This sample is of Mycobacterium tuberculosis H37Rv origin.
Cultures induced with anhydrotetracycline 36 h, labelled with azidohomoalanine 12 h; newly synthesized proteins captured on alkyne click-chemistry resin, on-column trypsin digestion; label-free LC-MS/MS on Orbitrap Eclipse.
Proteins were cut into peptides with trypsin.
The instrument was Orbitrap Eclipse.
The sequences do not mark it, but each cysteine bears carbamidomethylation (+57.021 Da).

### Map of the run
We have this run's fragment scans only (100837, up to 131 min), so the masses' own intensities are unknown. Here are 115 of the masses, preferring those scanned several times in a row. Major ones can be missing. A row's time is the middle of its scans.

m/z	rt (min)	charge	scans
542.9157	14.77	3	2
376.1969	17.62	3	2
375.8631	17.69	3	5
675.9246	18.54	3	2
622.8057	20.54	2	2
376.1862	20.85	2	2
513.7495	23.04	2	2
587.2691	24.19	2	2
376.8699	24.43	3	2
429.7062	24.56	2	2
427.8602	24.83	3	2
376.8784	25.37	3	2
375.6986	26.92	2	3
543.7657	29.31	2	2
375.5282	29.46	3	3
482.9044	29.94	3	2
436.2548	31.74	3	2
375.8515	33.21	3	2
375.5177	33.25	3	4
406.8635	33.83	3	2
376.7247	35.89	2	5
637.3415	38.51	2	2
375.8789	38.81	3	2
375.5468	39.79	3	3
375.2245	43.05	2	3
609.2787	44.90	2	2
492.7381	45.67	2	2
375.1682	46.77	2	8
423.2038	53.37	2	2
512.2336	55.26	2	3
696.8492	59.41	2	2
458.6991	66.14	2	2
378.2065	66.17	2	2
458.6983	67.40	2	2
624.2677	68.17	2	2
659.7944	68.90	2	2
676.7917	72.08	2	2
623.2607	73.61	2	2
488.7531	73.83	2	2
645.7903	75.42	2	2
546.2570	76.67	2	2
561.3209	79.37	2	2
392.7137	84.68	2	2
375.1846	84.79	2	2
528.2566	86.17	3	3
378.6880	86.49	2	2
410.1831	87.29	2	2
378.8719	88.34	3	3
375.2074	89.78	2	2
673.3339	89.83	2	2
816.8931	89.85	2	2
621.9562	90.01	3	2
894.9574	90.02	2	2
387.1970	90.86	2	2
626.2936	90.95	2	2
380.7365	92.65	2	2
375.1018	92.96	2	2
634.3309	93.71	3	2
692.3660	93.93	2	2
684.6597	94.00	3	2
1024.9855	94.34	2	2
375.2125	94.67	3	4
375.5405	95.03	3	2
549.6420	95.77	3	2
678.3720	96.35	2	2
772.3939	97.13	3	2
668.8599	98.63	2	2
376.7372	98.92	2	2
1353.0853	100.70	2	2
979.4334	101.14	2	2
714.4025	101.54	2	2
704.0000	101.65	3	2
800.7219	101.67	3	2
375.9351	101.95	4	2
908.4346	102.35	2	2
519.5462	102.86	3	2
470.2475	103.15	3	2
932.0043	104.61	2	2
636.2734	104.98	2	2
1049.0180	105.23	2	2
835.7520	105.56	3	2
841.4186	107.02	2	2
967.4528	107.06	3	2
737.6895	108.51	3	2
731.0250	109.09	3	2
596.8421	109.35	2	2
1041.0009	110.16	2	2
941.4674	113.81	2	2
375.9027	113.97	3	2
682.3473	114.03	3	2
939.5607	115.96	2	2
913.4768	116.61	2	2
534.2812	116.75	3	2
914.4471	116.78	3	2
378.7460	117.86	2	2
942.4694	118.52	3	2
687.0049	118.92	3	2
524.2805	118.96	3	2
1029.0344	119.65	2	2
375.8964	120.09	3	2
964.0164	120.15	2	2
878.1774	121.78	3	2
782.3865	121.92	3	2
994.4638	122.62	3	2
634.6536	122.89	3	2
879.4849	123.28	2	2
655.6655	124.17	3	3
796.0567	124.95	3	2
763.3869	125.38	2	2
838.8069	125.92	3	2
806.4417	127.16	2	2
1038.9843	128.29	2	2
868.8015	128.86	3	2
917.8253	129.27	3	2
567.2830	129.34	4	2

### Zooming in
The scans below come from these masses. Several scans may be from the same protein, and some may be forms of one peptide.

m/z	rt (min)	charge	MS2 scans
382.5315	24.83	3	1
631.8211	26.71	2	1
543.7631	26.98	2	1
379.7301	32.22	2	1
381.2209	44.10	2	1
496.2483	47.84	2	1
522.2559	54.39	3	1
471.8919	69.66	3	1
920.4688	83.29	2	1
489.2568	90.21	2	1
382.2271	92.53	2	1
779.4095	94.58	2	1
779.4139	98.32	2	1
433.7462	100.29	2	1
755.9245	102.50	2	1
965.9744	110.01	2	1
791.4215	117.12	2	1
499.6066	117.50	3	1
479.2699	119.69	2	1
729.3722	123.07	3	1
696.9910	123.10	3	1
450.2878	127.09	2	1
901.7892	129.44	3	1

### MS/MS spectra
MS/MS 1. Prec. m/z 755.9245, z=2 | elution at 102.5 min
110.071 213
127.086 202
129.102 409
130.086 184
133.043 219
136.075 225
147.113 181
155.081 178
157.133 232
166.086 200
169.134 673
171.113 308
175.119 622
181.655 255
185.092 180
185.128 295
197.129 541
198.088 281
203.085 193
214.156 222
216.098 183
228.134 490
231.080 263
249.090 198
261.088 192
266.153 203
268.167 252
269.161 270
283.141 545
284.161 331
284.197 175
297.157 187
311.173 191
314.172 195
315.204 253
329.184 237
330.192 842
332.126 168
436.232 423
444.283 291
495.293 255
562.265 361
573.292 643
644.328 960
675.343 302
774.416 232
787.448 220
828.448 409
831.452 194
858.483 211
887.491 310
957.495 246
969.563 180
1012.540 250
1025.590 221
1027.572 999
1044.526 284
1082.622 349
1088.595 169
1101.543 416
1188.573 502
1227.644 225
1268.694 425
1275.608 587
Hits: {"IAVAEPVAVVGIGCR": "fairly high, 90%"}
Protein: Phenolphthiocerol/phthiocerol polyketide synthase subunit B (ppsB, P9WQE5)
Ion assignments: immonium C(cam) 133.043, a2 157.133, y1 175.119, b2 185.128, b3 284.197, y8 831.452, y10 1027.572, y12 1227.644

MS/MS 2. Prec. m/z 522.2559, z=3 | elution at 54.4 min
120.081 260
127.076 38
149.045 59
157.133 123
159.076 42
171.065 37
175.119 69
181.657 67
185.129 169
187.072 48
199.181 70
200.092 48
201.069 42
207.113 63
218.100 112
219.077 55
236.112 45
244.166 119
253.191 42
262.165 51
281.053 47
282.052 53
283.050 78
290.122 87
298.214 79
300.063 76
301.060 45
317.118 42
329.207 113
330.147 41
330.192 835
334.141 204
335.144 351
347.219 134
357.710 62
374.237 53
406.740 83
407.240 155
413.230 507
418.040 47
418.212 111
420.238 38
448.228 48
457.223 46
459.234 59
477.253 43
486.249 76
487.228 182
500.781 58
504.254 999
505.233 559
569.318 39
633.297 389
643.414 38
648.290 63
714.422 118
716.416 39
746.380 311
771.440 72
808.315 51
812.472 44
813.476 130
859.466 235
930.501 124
Hits: unassigned
Several fragments fit a peptide of similar m/z: IALIESQGGR [z=2] - y1 175.119, b2 185.129, b3 298.214, y5 504.254, y6 633.297, y7 746.380, y8 859.466, y9 930.501

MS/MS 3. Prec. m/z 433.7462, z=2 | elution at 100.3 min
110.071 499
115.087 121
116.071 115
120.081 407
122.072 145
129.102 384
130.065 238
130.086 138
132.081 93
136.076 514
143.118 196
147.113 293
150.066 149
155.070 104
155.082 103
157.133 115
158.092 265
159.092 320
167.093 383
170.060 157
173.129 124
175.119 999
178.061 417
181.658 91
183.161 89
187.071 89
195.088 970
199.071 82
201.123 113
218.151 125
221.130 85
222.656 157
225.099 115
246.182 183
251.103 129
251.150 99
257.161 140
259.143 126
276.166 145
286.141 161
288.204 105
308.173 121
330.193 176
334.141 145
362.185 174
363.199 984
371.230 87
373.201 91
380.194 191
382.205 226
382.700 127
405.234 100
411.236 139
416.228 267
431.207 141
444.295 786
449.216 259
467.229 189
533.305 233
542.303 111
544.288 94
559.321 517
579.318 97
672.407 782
Hits: {"GHLDGIVR": "medium, 80%"}
Protein: Copper-sensing transcriptional repressor CsoR (csoR, P9WP49), if the peptide is right
Ion assignments: immonium H 110.071, y1-NH3 158.092, a2 167.093, y1 175.119, b2 195.088, y2-NH3 257.161, internal LDG 286.141, b3 308.173, y7^2+ 405.234, y4 444.295, y5 559.321, y6 672.407
Probable co-eluting peptide: ELHSIADGLSTR [z=3] - y2 276.166, y3 363.199, b3 380.194, b4 467.229, y5 533.305

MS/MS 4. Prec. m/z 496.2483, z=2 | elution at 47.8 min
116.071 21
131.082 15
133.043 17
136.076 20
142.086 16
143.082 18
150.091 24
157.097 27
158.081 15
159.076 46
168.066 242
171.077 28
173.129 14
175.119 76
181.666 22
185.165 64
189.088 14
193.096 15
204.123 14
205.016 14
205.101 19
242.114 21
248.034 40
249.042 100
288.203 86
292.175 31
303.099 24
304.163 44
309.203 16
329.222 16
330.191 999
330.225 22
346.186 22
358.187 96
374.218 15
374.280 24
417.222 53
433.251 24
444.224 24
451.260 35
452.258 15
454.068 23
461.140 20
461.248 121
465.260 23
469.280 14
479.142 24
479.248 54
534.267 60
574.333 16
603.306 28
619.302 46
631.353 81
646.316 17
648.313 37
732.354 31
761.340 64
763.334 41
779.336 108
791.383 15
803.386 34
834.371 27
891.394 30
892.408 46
Hits: {"VLCTDDLR": "fairly high, 90%"}
Protein: Probable cation-transporting ATPase I (ctpH, P96271)
Ion assignments: immonium C(cam) 133.043, y1 175.119, a2 185.165, y2 288.203, y5 619.302, y6 779.336
Probable co-eluting peptide: TGADNPFDR [z=2] - b2 159.076, y4 534.267, y5 648.313, y6 763.334, y7 834.371, y8 891.394

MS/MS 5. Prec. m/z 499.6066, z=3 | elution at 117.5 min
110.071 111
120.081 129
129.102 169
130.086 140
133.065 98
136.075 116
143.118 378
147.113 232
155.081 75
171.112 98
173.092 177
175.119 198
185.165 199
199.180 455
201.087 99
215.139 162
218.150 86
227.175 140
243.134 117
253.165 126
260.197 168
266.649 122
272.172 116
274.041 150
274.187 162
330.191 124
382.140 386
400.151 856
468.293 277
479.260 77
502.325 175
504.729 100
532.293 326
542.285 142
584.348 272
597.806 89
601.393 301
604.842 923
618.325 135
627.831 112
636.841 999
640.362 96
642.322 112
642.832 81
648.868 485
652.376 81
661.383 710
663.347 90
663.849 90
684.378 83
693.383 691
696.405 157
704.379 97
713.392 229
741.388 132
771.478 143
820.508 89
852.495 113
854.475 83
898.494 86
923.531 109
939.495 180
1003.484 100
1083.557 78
Hits: {"AEELRPGDIIEVR": "fairly high, 85%"}
Protein: Probable cation-transporting ATPase I (ctpH, P96271)
Ion assignments: a2 173.092, y1 175.119, b2 201.087, y2 274.187, y10^2+ 584.348, y11-NH3^2+ 640.362, y11^2+ 648.868, y12-H2O^2+ 704.379, y12^2+ 713.392, y8 898.494
Probable co-eluting peptide: AVLECAGVHDILAK [z=3] - y1 147.113, b2 171.112, y2 218.150, y6 696.405, y8 852.495, y9 923.531, y10 1083.557

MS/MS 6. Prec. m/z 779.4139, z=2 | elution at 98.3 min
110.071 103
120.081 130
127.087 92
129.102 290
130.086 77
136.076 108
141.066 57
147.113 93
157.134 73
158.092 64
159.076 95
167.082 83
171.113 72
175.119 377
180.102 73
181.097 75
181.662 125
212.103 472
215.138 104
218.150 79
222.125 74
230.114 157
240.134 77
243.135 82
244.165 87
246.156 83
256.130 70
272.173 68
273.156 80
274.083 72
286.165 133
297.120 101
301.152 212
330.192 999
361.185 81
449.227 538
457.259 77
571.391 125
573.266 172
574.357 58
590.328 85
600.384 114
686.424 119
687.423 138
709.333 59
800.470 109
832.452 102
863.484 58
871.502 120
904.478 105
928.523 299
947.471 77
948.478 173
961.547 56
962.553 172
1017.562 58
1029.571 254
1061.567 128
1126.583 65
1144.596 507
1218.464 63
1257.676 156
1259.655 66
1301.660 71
Hits: {"ASAAIDTGAAEQLLAR": "high, 99%"}
Protein: Anthranilate phosphoribosyltransferase (trpD, P9WFX5)
Ion assignments: b2-H2O 141.066, y1-NH3 158.092, b2 159.076, y1 175.119, b3-H2O 212.103, b3 230.114, y2 246.156, a4 273.156, b4 301.152, y5 600.384, y7 800.470, y8 871.502, y9 928.523, y10 1029.571, y11-H2O 1126.583, y11 1144.596, y12 1257.676

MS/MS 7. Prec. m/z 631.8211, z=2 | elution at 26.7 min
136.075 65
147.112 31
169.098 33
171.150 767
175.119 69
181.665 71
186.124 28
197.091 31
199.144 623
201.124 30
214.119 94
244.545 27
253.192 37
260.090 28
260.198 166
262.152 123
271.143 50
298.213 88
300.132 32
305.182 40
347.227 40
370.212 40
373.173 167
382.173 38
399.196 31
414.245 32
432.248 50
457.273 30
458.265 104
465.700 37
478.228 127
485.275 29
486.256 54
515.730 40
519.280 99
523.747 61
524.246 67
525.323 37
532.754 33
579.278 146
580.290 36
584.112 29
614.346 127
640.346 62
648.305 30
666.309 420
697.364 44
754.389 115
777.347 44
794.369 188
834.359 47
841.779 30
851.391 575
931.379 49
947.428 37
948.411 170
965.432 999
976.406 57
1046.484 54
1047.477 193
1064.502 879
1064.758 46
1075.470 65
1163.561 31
Hits: {"VVVNGQSTSESR": "high, 99%"}
Protein: Phenolphthiocerol/phthiocerol polyketide synthase subunit B (ppsB, P9WQE5)
Ion assignments: a2 171.150, y1 175.119, internal VN-CO 186.124, b2 199.144, internal VN 214.119, y2 262.152, internal VNG 271.143, b3 298.213, internal NGQ 300.132, internal VVNG 370.212, y4 478.228, y10-H2O^2+ 523.747, y10-NH3^2+ 524.246, y10^2+ 532.754, y5 579.278, y6 666.309, y7-NH3 777.347, y7 794.369, y8-NH3 834.359, y8 851.391, y9-H2O 947.428, y9-NH3 948.411, y9 965.432, y10-H2O 1046.484, y10-NH3 1047.477, y10 1064.502, y11 1163.561

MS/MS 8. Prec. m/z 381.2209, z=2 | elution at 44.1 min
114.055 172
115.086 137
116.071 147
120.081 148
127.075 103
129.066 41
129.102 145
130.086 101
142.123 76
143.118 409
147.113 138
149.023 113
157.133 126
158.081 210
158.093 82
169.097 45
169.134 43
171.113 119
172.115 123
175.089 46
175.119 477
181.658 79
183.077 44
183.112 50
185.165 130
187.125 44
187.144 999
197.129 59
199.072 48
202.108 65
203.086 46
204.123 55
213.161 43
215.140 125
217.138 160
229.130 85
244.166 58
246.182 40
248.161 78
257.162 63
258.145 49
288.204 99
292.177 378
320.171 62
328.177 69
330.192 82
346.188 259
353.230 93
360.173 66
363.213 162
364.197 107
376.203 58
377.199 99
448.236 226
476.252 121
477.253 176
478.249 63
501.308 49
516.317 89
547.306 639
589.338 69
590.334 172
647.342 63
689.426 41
Hits: {"TIVAMAR": "high, 98%"}
Protein: Phenolphthiocerol/phthiocerol polyketide synthase subunit B (ppsB, P9WQE5)
Ion assignments: y1-NH3 158.093, y1 175.119, a2 187.144, b2-H2O 197.129, b2 215.140, y2-NH3 229.130, y3-NH3 360.173, y3 377.199, y4 448.236, y5 547.306

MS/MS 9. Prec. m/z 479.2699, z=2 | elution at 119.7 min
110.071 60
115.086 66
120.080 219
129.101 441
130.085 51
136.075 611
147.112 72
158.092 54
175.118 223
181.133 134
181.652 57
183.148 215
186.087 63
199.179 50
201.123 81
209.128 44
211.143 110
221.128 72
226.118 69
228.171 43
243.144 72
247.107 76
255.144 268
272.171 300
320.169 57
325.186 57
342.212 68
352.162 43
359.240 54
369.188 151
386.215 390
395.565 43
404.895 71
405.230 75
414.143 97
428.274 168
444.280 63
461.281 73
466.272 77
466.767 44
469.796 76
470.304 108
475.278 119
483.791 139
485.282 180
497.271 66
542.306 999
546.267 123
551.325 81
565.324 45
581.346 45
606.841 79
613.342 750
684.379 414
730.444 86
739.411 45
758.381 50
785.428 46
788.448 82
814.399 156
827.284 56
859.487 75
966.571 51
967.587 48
Hits: unassigned

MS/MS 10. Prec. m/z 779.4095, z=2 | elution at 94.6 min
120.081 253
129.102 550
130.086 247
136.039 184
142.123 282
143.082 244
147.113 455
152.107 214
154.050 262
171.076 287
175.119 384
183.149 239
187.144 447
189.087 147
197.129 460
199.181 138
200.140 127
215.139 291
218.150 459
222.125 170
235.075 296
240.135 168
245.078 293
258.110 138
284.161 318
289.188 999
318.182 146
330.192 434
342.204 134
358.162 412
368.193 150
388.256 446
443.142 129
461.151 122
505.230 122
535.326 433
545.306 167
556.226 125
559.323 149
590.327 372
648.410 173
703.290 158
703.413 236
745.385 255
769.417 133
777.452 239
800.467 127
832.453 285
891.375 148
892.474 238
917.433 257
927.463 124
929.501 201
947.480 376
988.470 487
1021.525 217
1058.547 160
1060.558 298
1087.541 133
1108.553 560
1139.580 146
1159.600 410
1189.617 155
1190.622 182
Hits: {"STPLTEEQIGEVVR": "fairly high, 90%"}
Protein: Conserved protein (Rv3046c, I6YF16)
Ion assignments: b2-H2O 171.076, y1 175.119, b2 189.087, y5 559.323, y7 800.467, y8 929.501, y9 1058.547, y10 1159.600
Probable co-eluting peptide: LTSM(+15.99)SEDELFVAAK [z=2] - y1 147.113, b2 215.139, y2 218.150, y3 289.188, y4 388.256, y5 535.326, y6 648.410, y7 777.452, y8 892.474, y9 1021.525, y10 1108.553

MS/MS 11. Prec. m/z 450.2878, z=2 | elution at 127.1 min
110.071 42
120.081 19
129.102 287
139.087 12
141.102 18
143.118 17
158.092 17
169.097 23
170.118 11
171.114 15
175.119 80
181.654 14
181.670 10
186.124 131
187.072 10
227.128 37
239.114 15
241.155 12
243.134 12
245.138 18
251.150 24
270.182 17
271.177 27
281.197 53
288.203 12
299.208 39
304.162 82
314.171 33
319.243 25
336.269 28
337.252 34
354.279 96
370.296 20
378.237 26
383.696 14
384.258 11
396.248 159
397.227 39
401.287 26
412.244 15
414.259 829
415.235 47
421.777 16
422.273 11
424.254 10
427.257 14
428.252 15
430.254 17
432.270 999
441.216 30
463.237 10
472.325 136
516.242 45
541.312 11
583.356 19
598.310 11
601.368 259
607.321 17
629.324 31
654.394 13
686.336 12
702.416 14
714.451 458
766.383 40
Hits: {"GKLEALLR": "high, 99%"}
Protein: Putative acetolactate synthase small subunit (ilvH, P9WKJ3)
Ion assignments: y1-NH3 158.092, b2-NH3 169.097, y1 175.119, b2 186.124, y2-NH3 271.177, b3-H2O 281.197, y2 288.203, b3 299.208, internal LEA 314.171, y3-NH3 384.258, y3 401.287, y7^2+ 421.777, internal LEAL 427.257, b4 428.252, y4 472.325, y5-H2O 583.356, y5 601.368, y6 714.451

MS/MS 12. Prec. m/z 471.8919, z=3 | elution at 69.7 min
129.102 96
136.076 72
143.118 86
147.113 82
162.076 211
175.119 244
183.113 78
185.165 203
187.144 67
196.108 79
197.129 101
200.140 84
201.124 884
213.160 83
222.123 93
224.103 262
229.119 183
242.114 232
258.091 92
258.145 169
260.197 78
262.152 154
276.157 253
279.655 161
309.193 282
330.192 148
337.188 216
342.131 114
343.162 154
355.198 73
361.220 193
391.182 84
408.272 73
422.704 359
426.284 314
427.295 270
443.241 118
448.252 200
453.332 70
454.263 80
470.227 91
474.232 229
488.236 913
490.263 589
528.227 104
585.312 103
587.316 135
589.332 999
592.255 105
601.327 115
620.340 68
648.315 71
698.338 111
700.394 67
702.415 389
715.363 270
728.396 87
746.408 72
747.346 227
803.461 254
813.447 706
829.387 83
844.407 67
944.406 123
Hits: {"IVEQDDEHSVSR": "fairly high, 90%"}
Protein: Putative acetolactate synthase small subunit (ilvH, P9WKJ3)
Ion assignments: y1 175.119, a2 185.165, b2 213.160, y2 262.152, y3 361.220, y4 448.252, y9-NH3^2+ 528.227, y5 585.312, y10-H2O^2+ 592.255, y7 829.387, y8 944.406
Probable co-eluting peptide: DLNIPDEK [z=2] - y1 147.113, b2 229.119, y2 276.157, b3 343.162, y3 391.182, y4 488.236, y6 715.363

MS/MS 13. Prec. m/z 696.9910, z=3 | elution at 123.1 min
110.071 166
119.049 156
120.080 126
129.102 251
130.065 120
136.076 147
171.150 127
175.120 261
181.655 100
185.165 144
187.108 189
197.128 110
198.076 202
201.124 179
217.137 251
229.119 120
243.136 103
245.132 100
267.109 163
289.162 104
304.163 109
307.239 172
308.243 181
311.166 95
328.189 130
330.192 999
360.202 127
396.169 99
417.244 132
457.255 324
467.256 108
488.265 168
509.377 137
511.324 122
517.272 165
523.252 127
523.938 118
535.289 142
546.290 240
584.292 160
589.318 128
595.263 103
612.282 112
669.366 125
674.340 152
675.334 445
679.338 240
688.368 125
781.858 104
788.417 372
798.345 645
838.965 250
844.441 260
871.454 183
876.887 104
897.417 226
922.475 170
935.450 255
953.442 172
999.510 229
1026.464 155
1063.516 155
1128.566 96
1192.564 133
Hits: {"HEFPTADVEQM(+15.99)LEEIER": "high, 99%"}
Protein: Putative antitoxin VapB13 (vapB13, P9WJ51)
Ion assignments: immonium H 110.071, immonium F 120.080, y1 175.120, b2 267.109, y2 304.163, b3-H2O 396.169, y3 417.244, y8-H2O^2+ 523.252, y4 546.290, b5 612.282, y5 675.334, y6 788.417, b7 798.345, y7-CH4SO 871.454, b8 897.417, y7 935.450, y8-CH4SO 999.510, b9 1026.464, y8 1063.516, y9 1192.564

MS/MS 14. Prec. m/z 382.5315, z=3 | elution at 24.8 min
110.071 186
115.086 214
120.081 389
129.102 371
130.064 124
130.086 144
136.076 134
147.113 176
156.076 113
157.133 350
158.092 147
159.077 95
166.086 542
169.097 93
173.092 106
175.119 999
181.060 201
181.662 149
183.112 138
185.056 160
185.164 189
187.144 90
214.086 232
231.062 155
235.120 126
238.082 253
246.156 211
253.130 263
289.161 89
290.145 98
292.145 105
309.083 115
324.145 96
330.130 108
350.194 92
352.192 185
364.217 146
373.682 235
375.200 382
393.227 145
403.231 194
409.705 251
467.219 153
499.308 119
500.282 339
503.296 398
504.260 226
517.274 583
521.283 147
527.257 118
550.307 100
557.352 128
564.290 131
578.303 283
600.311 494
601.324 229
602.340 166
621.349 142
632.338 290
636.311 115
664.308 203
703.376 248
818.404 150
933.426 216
Hits: {"IVDDAEKAER": "high, 99%"}
Protein: Probable cation-transporting ATPase I (ctpH, P96271)
Ion assignments: y1-NH3 158.092, y1 175.119, a2 185.164, internal VDD 330.130, y6^2+ 352.192, y3 375.200, y7^2+ 409.705, y8^2+ 467.219, y4 503.296, y5 632.338, y6 703.376, y7 818.404, y8 933.426

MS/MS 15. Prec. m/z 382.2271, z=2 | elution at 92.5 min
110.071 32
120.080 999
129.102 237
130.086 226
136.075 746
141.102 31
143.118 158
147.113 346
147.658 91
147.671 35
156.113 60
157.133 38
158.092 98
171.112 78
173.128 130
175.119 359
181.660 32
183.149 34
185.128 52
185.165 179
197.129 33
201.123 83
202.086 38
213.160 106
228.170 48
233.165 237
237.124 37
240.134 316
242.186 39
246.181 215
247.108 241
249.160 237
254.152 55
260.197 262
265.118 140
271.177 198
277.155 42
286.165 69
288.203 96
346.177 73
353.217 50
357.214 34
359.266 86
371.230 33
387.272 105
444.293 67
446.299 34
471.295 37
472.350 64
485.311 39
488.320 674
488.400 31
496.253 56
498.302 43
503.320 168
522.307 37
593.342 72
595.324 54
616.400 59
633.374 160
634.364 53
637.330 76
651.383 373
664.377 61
Hits: {"VAALFSR": "fairly high, 95%"}
Protein: Putative acetolactate synthase small subunit (ilvH, P9WKJ3)
Ion assignments: immonium F 120.080, a2 143.118, y1-NH3 158.092, b2 171.112, y1 175.119, y4 522.307, y5 593.342, y6 664.377

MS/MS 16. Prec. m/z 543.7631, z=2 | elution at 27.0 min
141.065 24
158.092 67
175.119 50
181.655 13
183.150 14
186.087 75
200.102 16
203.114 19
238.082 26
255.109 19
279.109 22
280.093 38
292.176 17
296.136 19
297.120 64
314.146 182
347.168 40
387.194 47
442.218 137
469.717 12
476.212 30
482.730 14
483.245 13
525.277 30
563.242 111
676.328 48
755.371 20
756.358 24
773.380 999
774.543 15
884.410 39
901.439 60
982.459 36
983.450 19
Hits: {"NAQPISEGDR": "high, 99%"}
Protein: Phenolphthiocerol/phthiocerol polyketide synthase subunit B (ppsB, P9WQE5)
Ion assignments: a2 158.092, y1 175.119, b2 186.087, internal AQ 200.102, b3-H2O 296.136, b3-NH3 297.120, b3 314.146, y3 347.168, y7^2+ 387.194, y8-H2O^2+ 442.218, y4 476.212, y5 563.242, y6 676.328, y7-H2O 755.371, y7-NH3 756.358, y7 773.380, y8-NH3 884.410, y8 901.439

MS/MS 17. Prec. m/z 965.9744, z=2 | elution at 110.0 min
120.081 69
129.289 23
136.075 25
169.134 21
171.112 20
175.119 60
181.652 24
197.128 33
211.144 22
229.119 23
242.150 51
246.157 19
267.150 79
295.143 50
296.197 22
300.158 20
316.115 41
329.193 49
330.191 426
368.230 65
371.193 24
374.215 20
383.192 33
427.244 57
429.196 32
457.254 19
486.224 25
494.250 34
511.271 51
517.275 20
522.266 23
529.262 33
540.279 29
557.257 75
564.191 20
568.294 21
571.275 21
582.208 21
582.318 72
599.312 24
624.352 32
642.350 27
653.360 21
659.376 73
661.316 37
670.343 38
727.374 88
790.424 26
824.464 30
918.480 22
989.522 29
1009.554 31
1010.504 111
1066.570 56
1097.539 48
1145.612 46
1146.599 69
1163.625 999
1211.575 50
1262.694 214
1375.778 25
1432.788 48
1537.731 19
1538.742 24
Hits: {"FFVPTQNSPWPTAEGPR": "fairly high, 90%"}
Protein: Phenolphthiocerol/phthiocerol polyketide synthase subunit B (ppsB, P9WQE5)
Ion assignments: immonium F 120.081, y1 175.119, a2 267.150, b2 295.143, y3 329.193, y12-H2O^2+ 661.316, y7 727.374, y9 1010.504, y10 1097.539, y11 1211.575, y14 1537.731, y14 M+1 1538.742

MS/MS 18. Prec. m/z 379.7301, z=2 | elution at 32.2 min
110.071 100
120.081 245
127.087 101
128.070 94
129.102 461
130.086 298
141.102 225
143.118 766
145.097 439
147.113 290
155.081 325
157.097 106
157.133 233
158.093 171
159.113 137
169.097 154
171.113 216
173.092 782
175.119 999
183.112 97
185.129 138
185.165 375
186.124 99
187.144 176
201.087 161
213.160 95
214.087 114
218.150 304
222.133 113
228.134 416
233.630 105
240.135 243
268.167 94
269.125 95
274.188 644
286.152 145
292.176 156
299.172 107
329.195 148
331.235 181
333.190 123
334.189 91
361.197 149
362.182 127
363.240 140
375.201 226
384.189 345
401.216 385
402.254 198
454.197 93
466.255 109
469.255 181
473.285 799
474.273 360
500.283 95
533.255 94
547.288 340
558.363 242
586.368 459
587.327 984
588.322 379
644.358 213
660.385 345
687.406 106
Hits: {"ATLAVQR": "high, 98%"}
Protein: Phenolphthiocerol/phthiocerol polyketide synthase subunit B (ppsB, P9WQE5)
Ion assignments: a2 145.097, b2-H2O 155.081, y1-NH3 158.093, b2 173.092, y1 175.119, b3-H2O 268.167, y2-NH3 286.152, internal AVQ 299.172, y4 473.285, y5 586.368, y6 687.406

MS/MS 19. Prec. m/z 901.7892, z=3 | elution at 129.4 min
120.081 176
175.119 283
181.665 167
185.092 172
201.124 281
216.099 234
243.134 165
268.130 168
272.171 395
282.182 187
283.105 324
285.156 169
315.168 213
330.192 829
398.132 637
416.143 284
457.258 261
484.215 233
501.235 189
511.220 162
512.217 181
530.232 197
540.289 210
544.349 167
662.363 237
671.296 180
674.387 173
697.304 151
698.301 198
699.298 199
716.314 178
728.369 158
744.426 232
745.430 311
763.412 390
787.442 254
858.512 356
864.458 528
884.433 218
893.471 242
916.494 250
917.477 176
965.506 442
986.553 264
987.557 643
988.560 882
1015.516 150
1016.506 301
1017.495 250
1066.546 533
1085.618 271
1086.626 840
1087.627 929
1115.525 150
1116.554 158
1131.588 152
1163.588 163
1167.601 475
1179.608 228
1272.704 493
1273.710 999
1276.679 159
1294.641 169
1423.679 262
Hits: {"SSVLVVHGDDGLDELTTTTTSTIWR": "fairly high, 90%"}
Protein: Anthranilate phosphoribosyltransferase (trpD, P9WFX5)
Ion assignments: y1 175.119, y3-NH3 457.258, y5 662.363, y6 763.412, y7 864.458, y8 965.506, y9 1066.546, y10 1167.601, b12 1179.608, b13 1294.641, b14 1423.679
Probable co-eluting peptide: EGNDLWVELAEANVLK [z=2] - b4 416.143, y5 544.349, y7 744.426, y9 986.553, y10 1085.618

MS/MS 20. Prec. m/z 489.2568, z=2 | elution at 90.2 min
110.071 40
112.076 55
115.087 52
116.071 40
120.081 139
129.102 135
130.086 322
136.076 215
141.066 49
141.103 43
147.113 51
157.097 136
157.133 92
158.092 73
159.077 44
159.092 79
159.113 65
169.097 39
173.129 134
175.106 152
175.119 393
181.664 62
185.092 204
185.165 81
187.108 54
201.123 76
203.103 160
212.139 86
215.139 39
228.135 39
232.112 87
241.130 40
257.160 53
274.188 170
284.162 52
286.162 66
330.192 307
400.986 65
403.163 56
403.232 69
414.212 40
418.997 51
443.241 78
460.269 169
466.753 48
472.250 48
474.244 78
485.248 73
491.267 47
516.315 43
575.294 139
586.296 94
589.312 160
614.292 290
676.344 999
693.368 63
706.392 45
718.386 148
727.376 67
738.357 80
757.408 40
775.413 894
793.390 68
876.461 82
Hits: {"TTVSEWVR": "high, 99%"}
Protein: Putative antitoxin VapB13 (vapB13, P9WJ51)
Ion assignments: y1-NH3 158.092, immonium W 159.092, internal VS-CO 159.113, internal VS-H2O 169.097, internal TV-CO 173.129, a2 175.106, y1 175.119, b2-H2O 185.092, internal VS 187.108, internal TV 201.123, b2 203.103, y2-NH3 257.160, y2 274.188, b3-H2O 284.162, internal SEW 403.163, y3-NH3 443.241, y3 460.269, y4 589.312, y5 676.344, y6-H2O 757.408, y6 775.413, y7 876.461

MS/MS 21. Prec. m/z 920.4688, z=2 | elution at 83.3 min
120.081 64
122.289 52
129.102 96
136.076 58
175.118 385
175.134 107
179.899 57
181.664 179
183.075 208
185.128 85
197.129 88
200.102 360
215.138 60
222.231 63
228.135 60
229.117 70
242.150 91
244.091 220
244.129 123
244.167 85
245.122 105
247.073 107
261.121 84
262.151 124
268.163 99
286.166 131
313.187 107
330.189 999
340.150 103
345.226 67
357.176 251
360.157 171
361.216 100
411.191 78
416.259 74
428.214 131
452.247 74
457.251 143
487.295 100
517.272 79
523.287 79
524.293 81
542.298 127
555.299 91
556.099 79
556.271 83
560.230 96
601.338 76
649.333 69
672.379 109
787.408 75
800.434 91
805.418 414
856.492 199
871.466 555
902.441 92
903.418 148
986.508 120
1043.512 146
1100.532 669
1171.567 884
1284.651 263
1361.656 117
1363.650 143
Hits: {"AQLDQLAGGDAQANAAAVR": "high, 99%"}
Protein: Anthranilate phosphoribosyltransferase (trpD, P9WFX5)
Ion assignments: y1 175.118, b2-NH3 183.075, internal LA 185.128, b2 200.102, internal LD 229.117, internal QL 242.150, internal DQ 244.091, b3 313.187, y3 345.226, internal QLD 357.176, b4-NH3 411.191, y4 416.259, b4 428.214, y5 487.295, b5 556.271, y6 601.338, y7 672.379, y8 800.434, y9 871.466, y10 986.508, y11 1043.512, y12 1100.532, y13 1171.567, y14 1284.651

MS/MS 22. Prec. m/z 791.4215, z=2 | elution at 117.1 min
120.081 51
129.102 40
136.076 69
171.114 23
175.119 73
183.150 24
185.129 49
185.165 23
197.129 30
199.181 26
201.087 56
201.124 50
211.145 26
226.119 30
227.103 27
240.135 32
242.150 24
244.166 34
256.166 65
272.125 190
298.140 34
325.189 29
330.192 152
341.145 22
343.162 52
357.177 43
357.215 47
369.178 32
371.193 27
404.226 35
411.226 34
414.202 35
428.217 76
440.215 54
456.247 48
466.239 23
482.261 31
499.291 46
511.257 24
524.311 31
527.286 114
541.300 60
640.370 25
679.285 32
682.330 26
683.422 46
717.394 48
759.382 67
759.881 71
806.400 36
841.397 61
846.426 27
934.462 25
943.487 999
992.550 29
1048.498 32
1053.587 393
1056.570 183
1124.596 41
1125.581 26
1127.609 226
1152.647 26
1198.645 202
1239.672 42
Hits: {"AEAASVPSWPQILGR": "high, 99%"}
Protein: Anthranilate phosphoribosyltransferase (trpD, P9WFX5)
Ion assignments: y1 175.119, b2 201.087, b3 272.125, b4 343.162, internal SVPS 371.193, b6-H2O 511.257, y6 683.422, y9 1053.587, y10 1152.647, y11 1239.672

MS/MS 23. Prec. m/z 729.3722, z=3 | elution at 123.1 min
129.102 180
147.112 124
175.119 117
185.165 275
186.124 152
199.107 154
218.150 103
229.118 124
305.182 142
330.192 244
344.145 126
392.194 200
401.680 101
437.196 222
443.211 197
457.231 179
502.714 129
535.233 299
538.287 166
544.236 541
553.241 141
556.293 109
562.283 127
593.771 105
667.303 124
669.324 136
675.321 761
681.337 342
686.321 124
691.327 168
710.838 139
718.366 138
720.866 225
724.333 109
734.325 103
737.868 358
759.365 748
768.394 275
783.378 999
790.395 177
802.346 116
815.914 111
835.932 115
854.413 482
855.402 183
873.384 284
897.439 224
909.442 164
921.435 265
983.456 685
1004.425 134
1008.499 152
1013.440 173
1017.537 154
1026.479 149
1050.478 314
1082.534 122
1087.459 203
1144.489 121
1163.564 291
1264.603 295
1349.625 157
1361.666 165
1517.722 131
Hits: {"IVDDLLPAPEDVGKGESEFR": "high, 99%"}
Protein: Phenolphthiocerol/phthiocerol polyketide synthase subunit B (ppsB, P9WQE5)
Ion assignments: y1 175.119, a2 185.165, internal DDL 344.145, b4 443.211, internal DDLL 457.231, b5-H2O 538.287, b5 556.293, y10^2+ 562.283, y5 667.303, y12^2+ 675.321, y13^2+ 710.838, y6 724.333, y14^2+ 759.365, y15^2+ 815.914, y8 909.442, y17-NH3^2+ 921.435, y9 1008.499, y12 1349.625, y14 1517.722
Probable co-eluting peptide: ESHPHDVAMTVEAPNYYAR [z=3] - y5 686.321, y6 783.378, b7 802.346, y7 854.413, b8 873.384, y8 983.456, b9 1004.425

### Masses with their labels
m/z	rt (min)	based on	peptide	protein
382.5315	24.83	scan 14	IVDDAEKAER	ctpH
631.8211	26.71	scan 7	VVVNGQSTSESR	ppsB
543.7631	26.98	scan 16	NAQPISEGDR	ppsB
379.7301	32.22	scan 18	ATLAVQR	ppsB
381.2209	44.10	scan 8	TIVAMAR	ppsB
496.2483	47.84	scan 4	VLCTDDLR	ctpH
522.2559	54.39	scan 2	unknown	-
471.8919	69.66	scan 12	IVEQDDEHSVSR	ilvH
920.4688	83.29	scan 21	AQLDQLAGGDAQANAAAVR	trpD
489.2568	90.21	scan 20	TTVSEWVR	vapB13
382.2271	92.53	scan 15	VAALFSR	ilvH
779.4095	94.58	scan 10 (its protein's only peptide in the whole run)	STPLTEEQIGEVVR	Conserved protein (I6YF16) (rests on one peptide)
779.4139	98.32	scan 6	ASAAIDTGAAEQLLAR	trpD
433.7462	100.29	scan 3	GHLDGIVR (uncertain)	csoR, if the peptide is right
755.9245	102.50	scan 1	IAVAEPVAVVGIGCR	ppsB
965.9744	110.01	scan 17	FFVPTQNSPWPTAEGPR	ppsB
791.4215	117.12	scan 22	AEAASVPSWPQILGR	trpD
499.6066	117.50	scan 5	AEELRPGDIIEVR	ctpH
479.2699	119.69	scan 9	unknown	-
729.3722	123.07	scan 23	IVDDLLPAPEDVGKGESEFR	ppsB
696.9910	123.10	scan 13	HEFPTADVEQM(+15.99)LEEIER	vapB13
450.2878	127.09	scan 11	GKLEALLR	ilvH
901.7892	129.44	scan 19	SSVLVVHGDDGLDELTTTTTSTIWR	trpD

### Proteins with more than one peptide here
- Scans 1, 7, 8, 16, 17, 18 and 23: 7 peptides of Phenolphthiocerol/phthiocerol polyketide synthase subunit B (ppsB, P9WQE5). These scans cover residues 30-44, 390-396, 419-435, 926-937, 1060-1069, 1178-1184 and 1391-1410 of its 1538 residues.
- Scans 4, 5 and 14: 3 peptides of Probable cation-transporting ATPase I (ctpH, P96271). These scans cover residues 132-141, 382-389 and 771-783 of its 1539 residues.
- Scans 6, 19, 21 and 22: 4 peptides of Anthranilate phosphoribosyltransferase (trpD, P9WFX5). These scans cover residues 19-33, 239-263, 284-302 and 347-362 of its 370 residues.
- Scans 11, 12 and 15: 3 peptides of Putative acetolactate synthase small subunit (ilvH, P9WKJ3). These scans cover residues 22-28, 76-87 and 132-139 of its 168 residues.
- Scans 13 and 20: 2 peptides of Putative antitoxin VapB13 (vapB13, P9WJ51). These scans cover residues 26-33 and 61-77 of its 87 residues.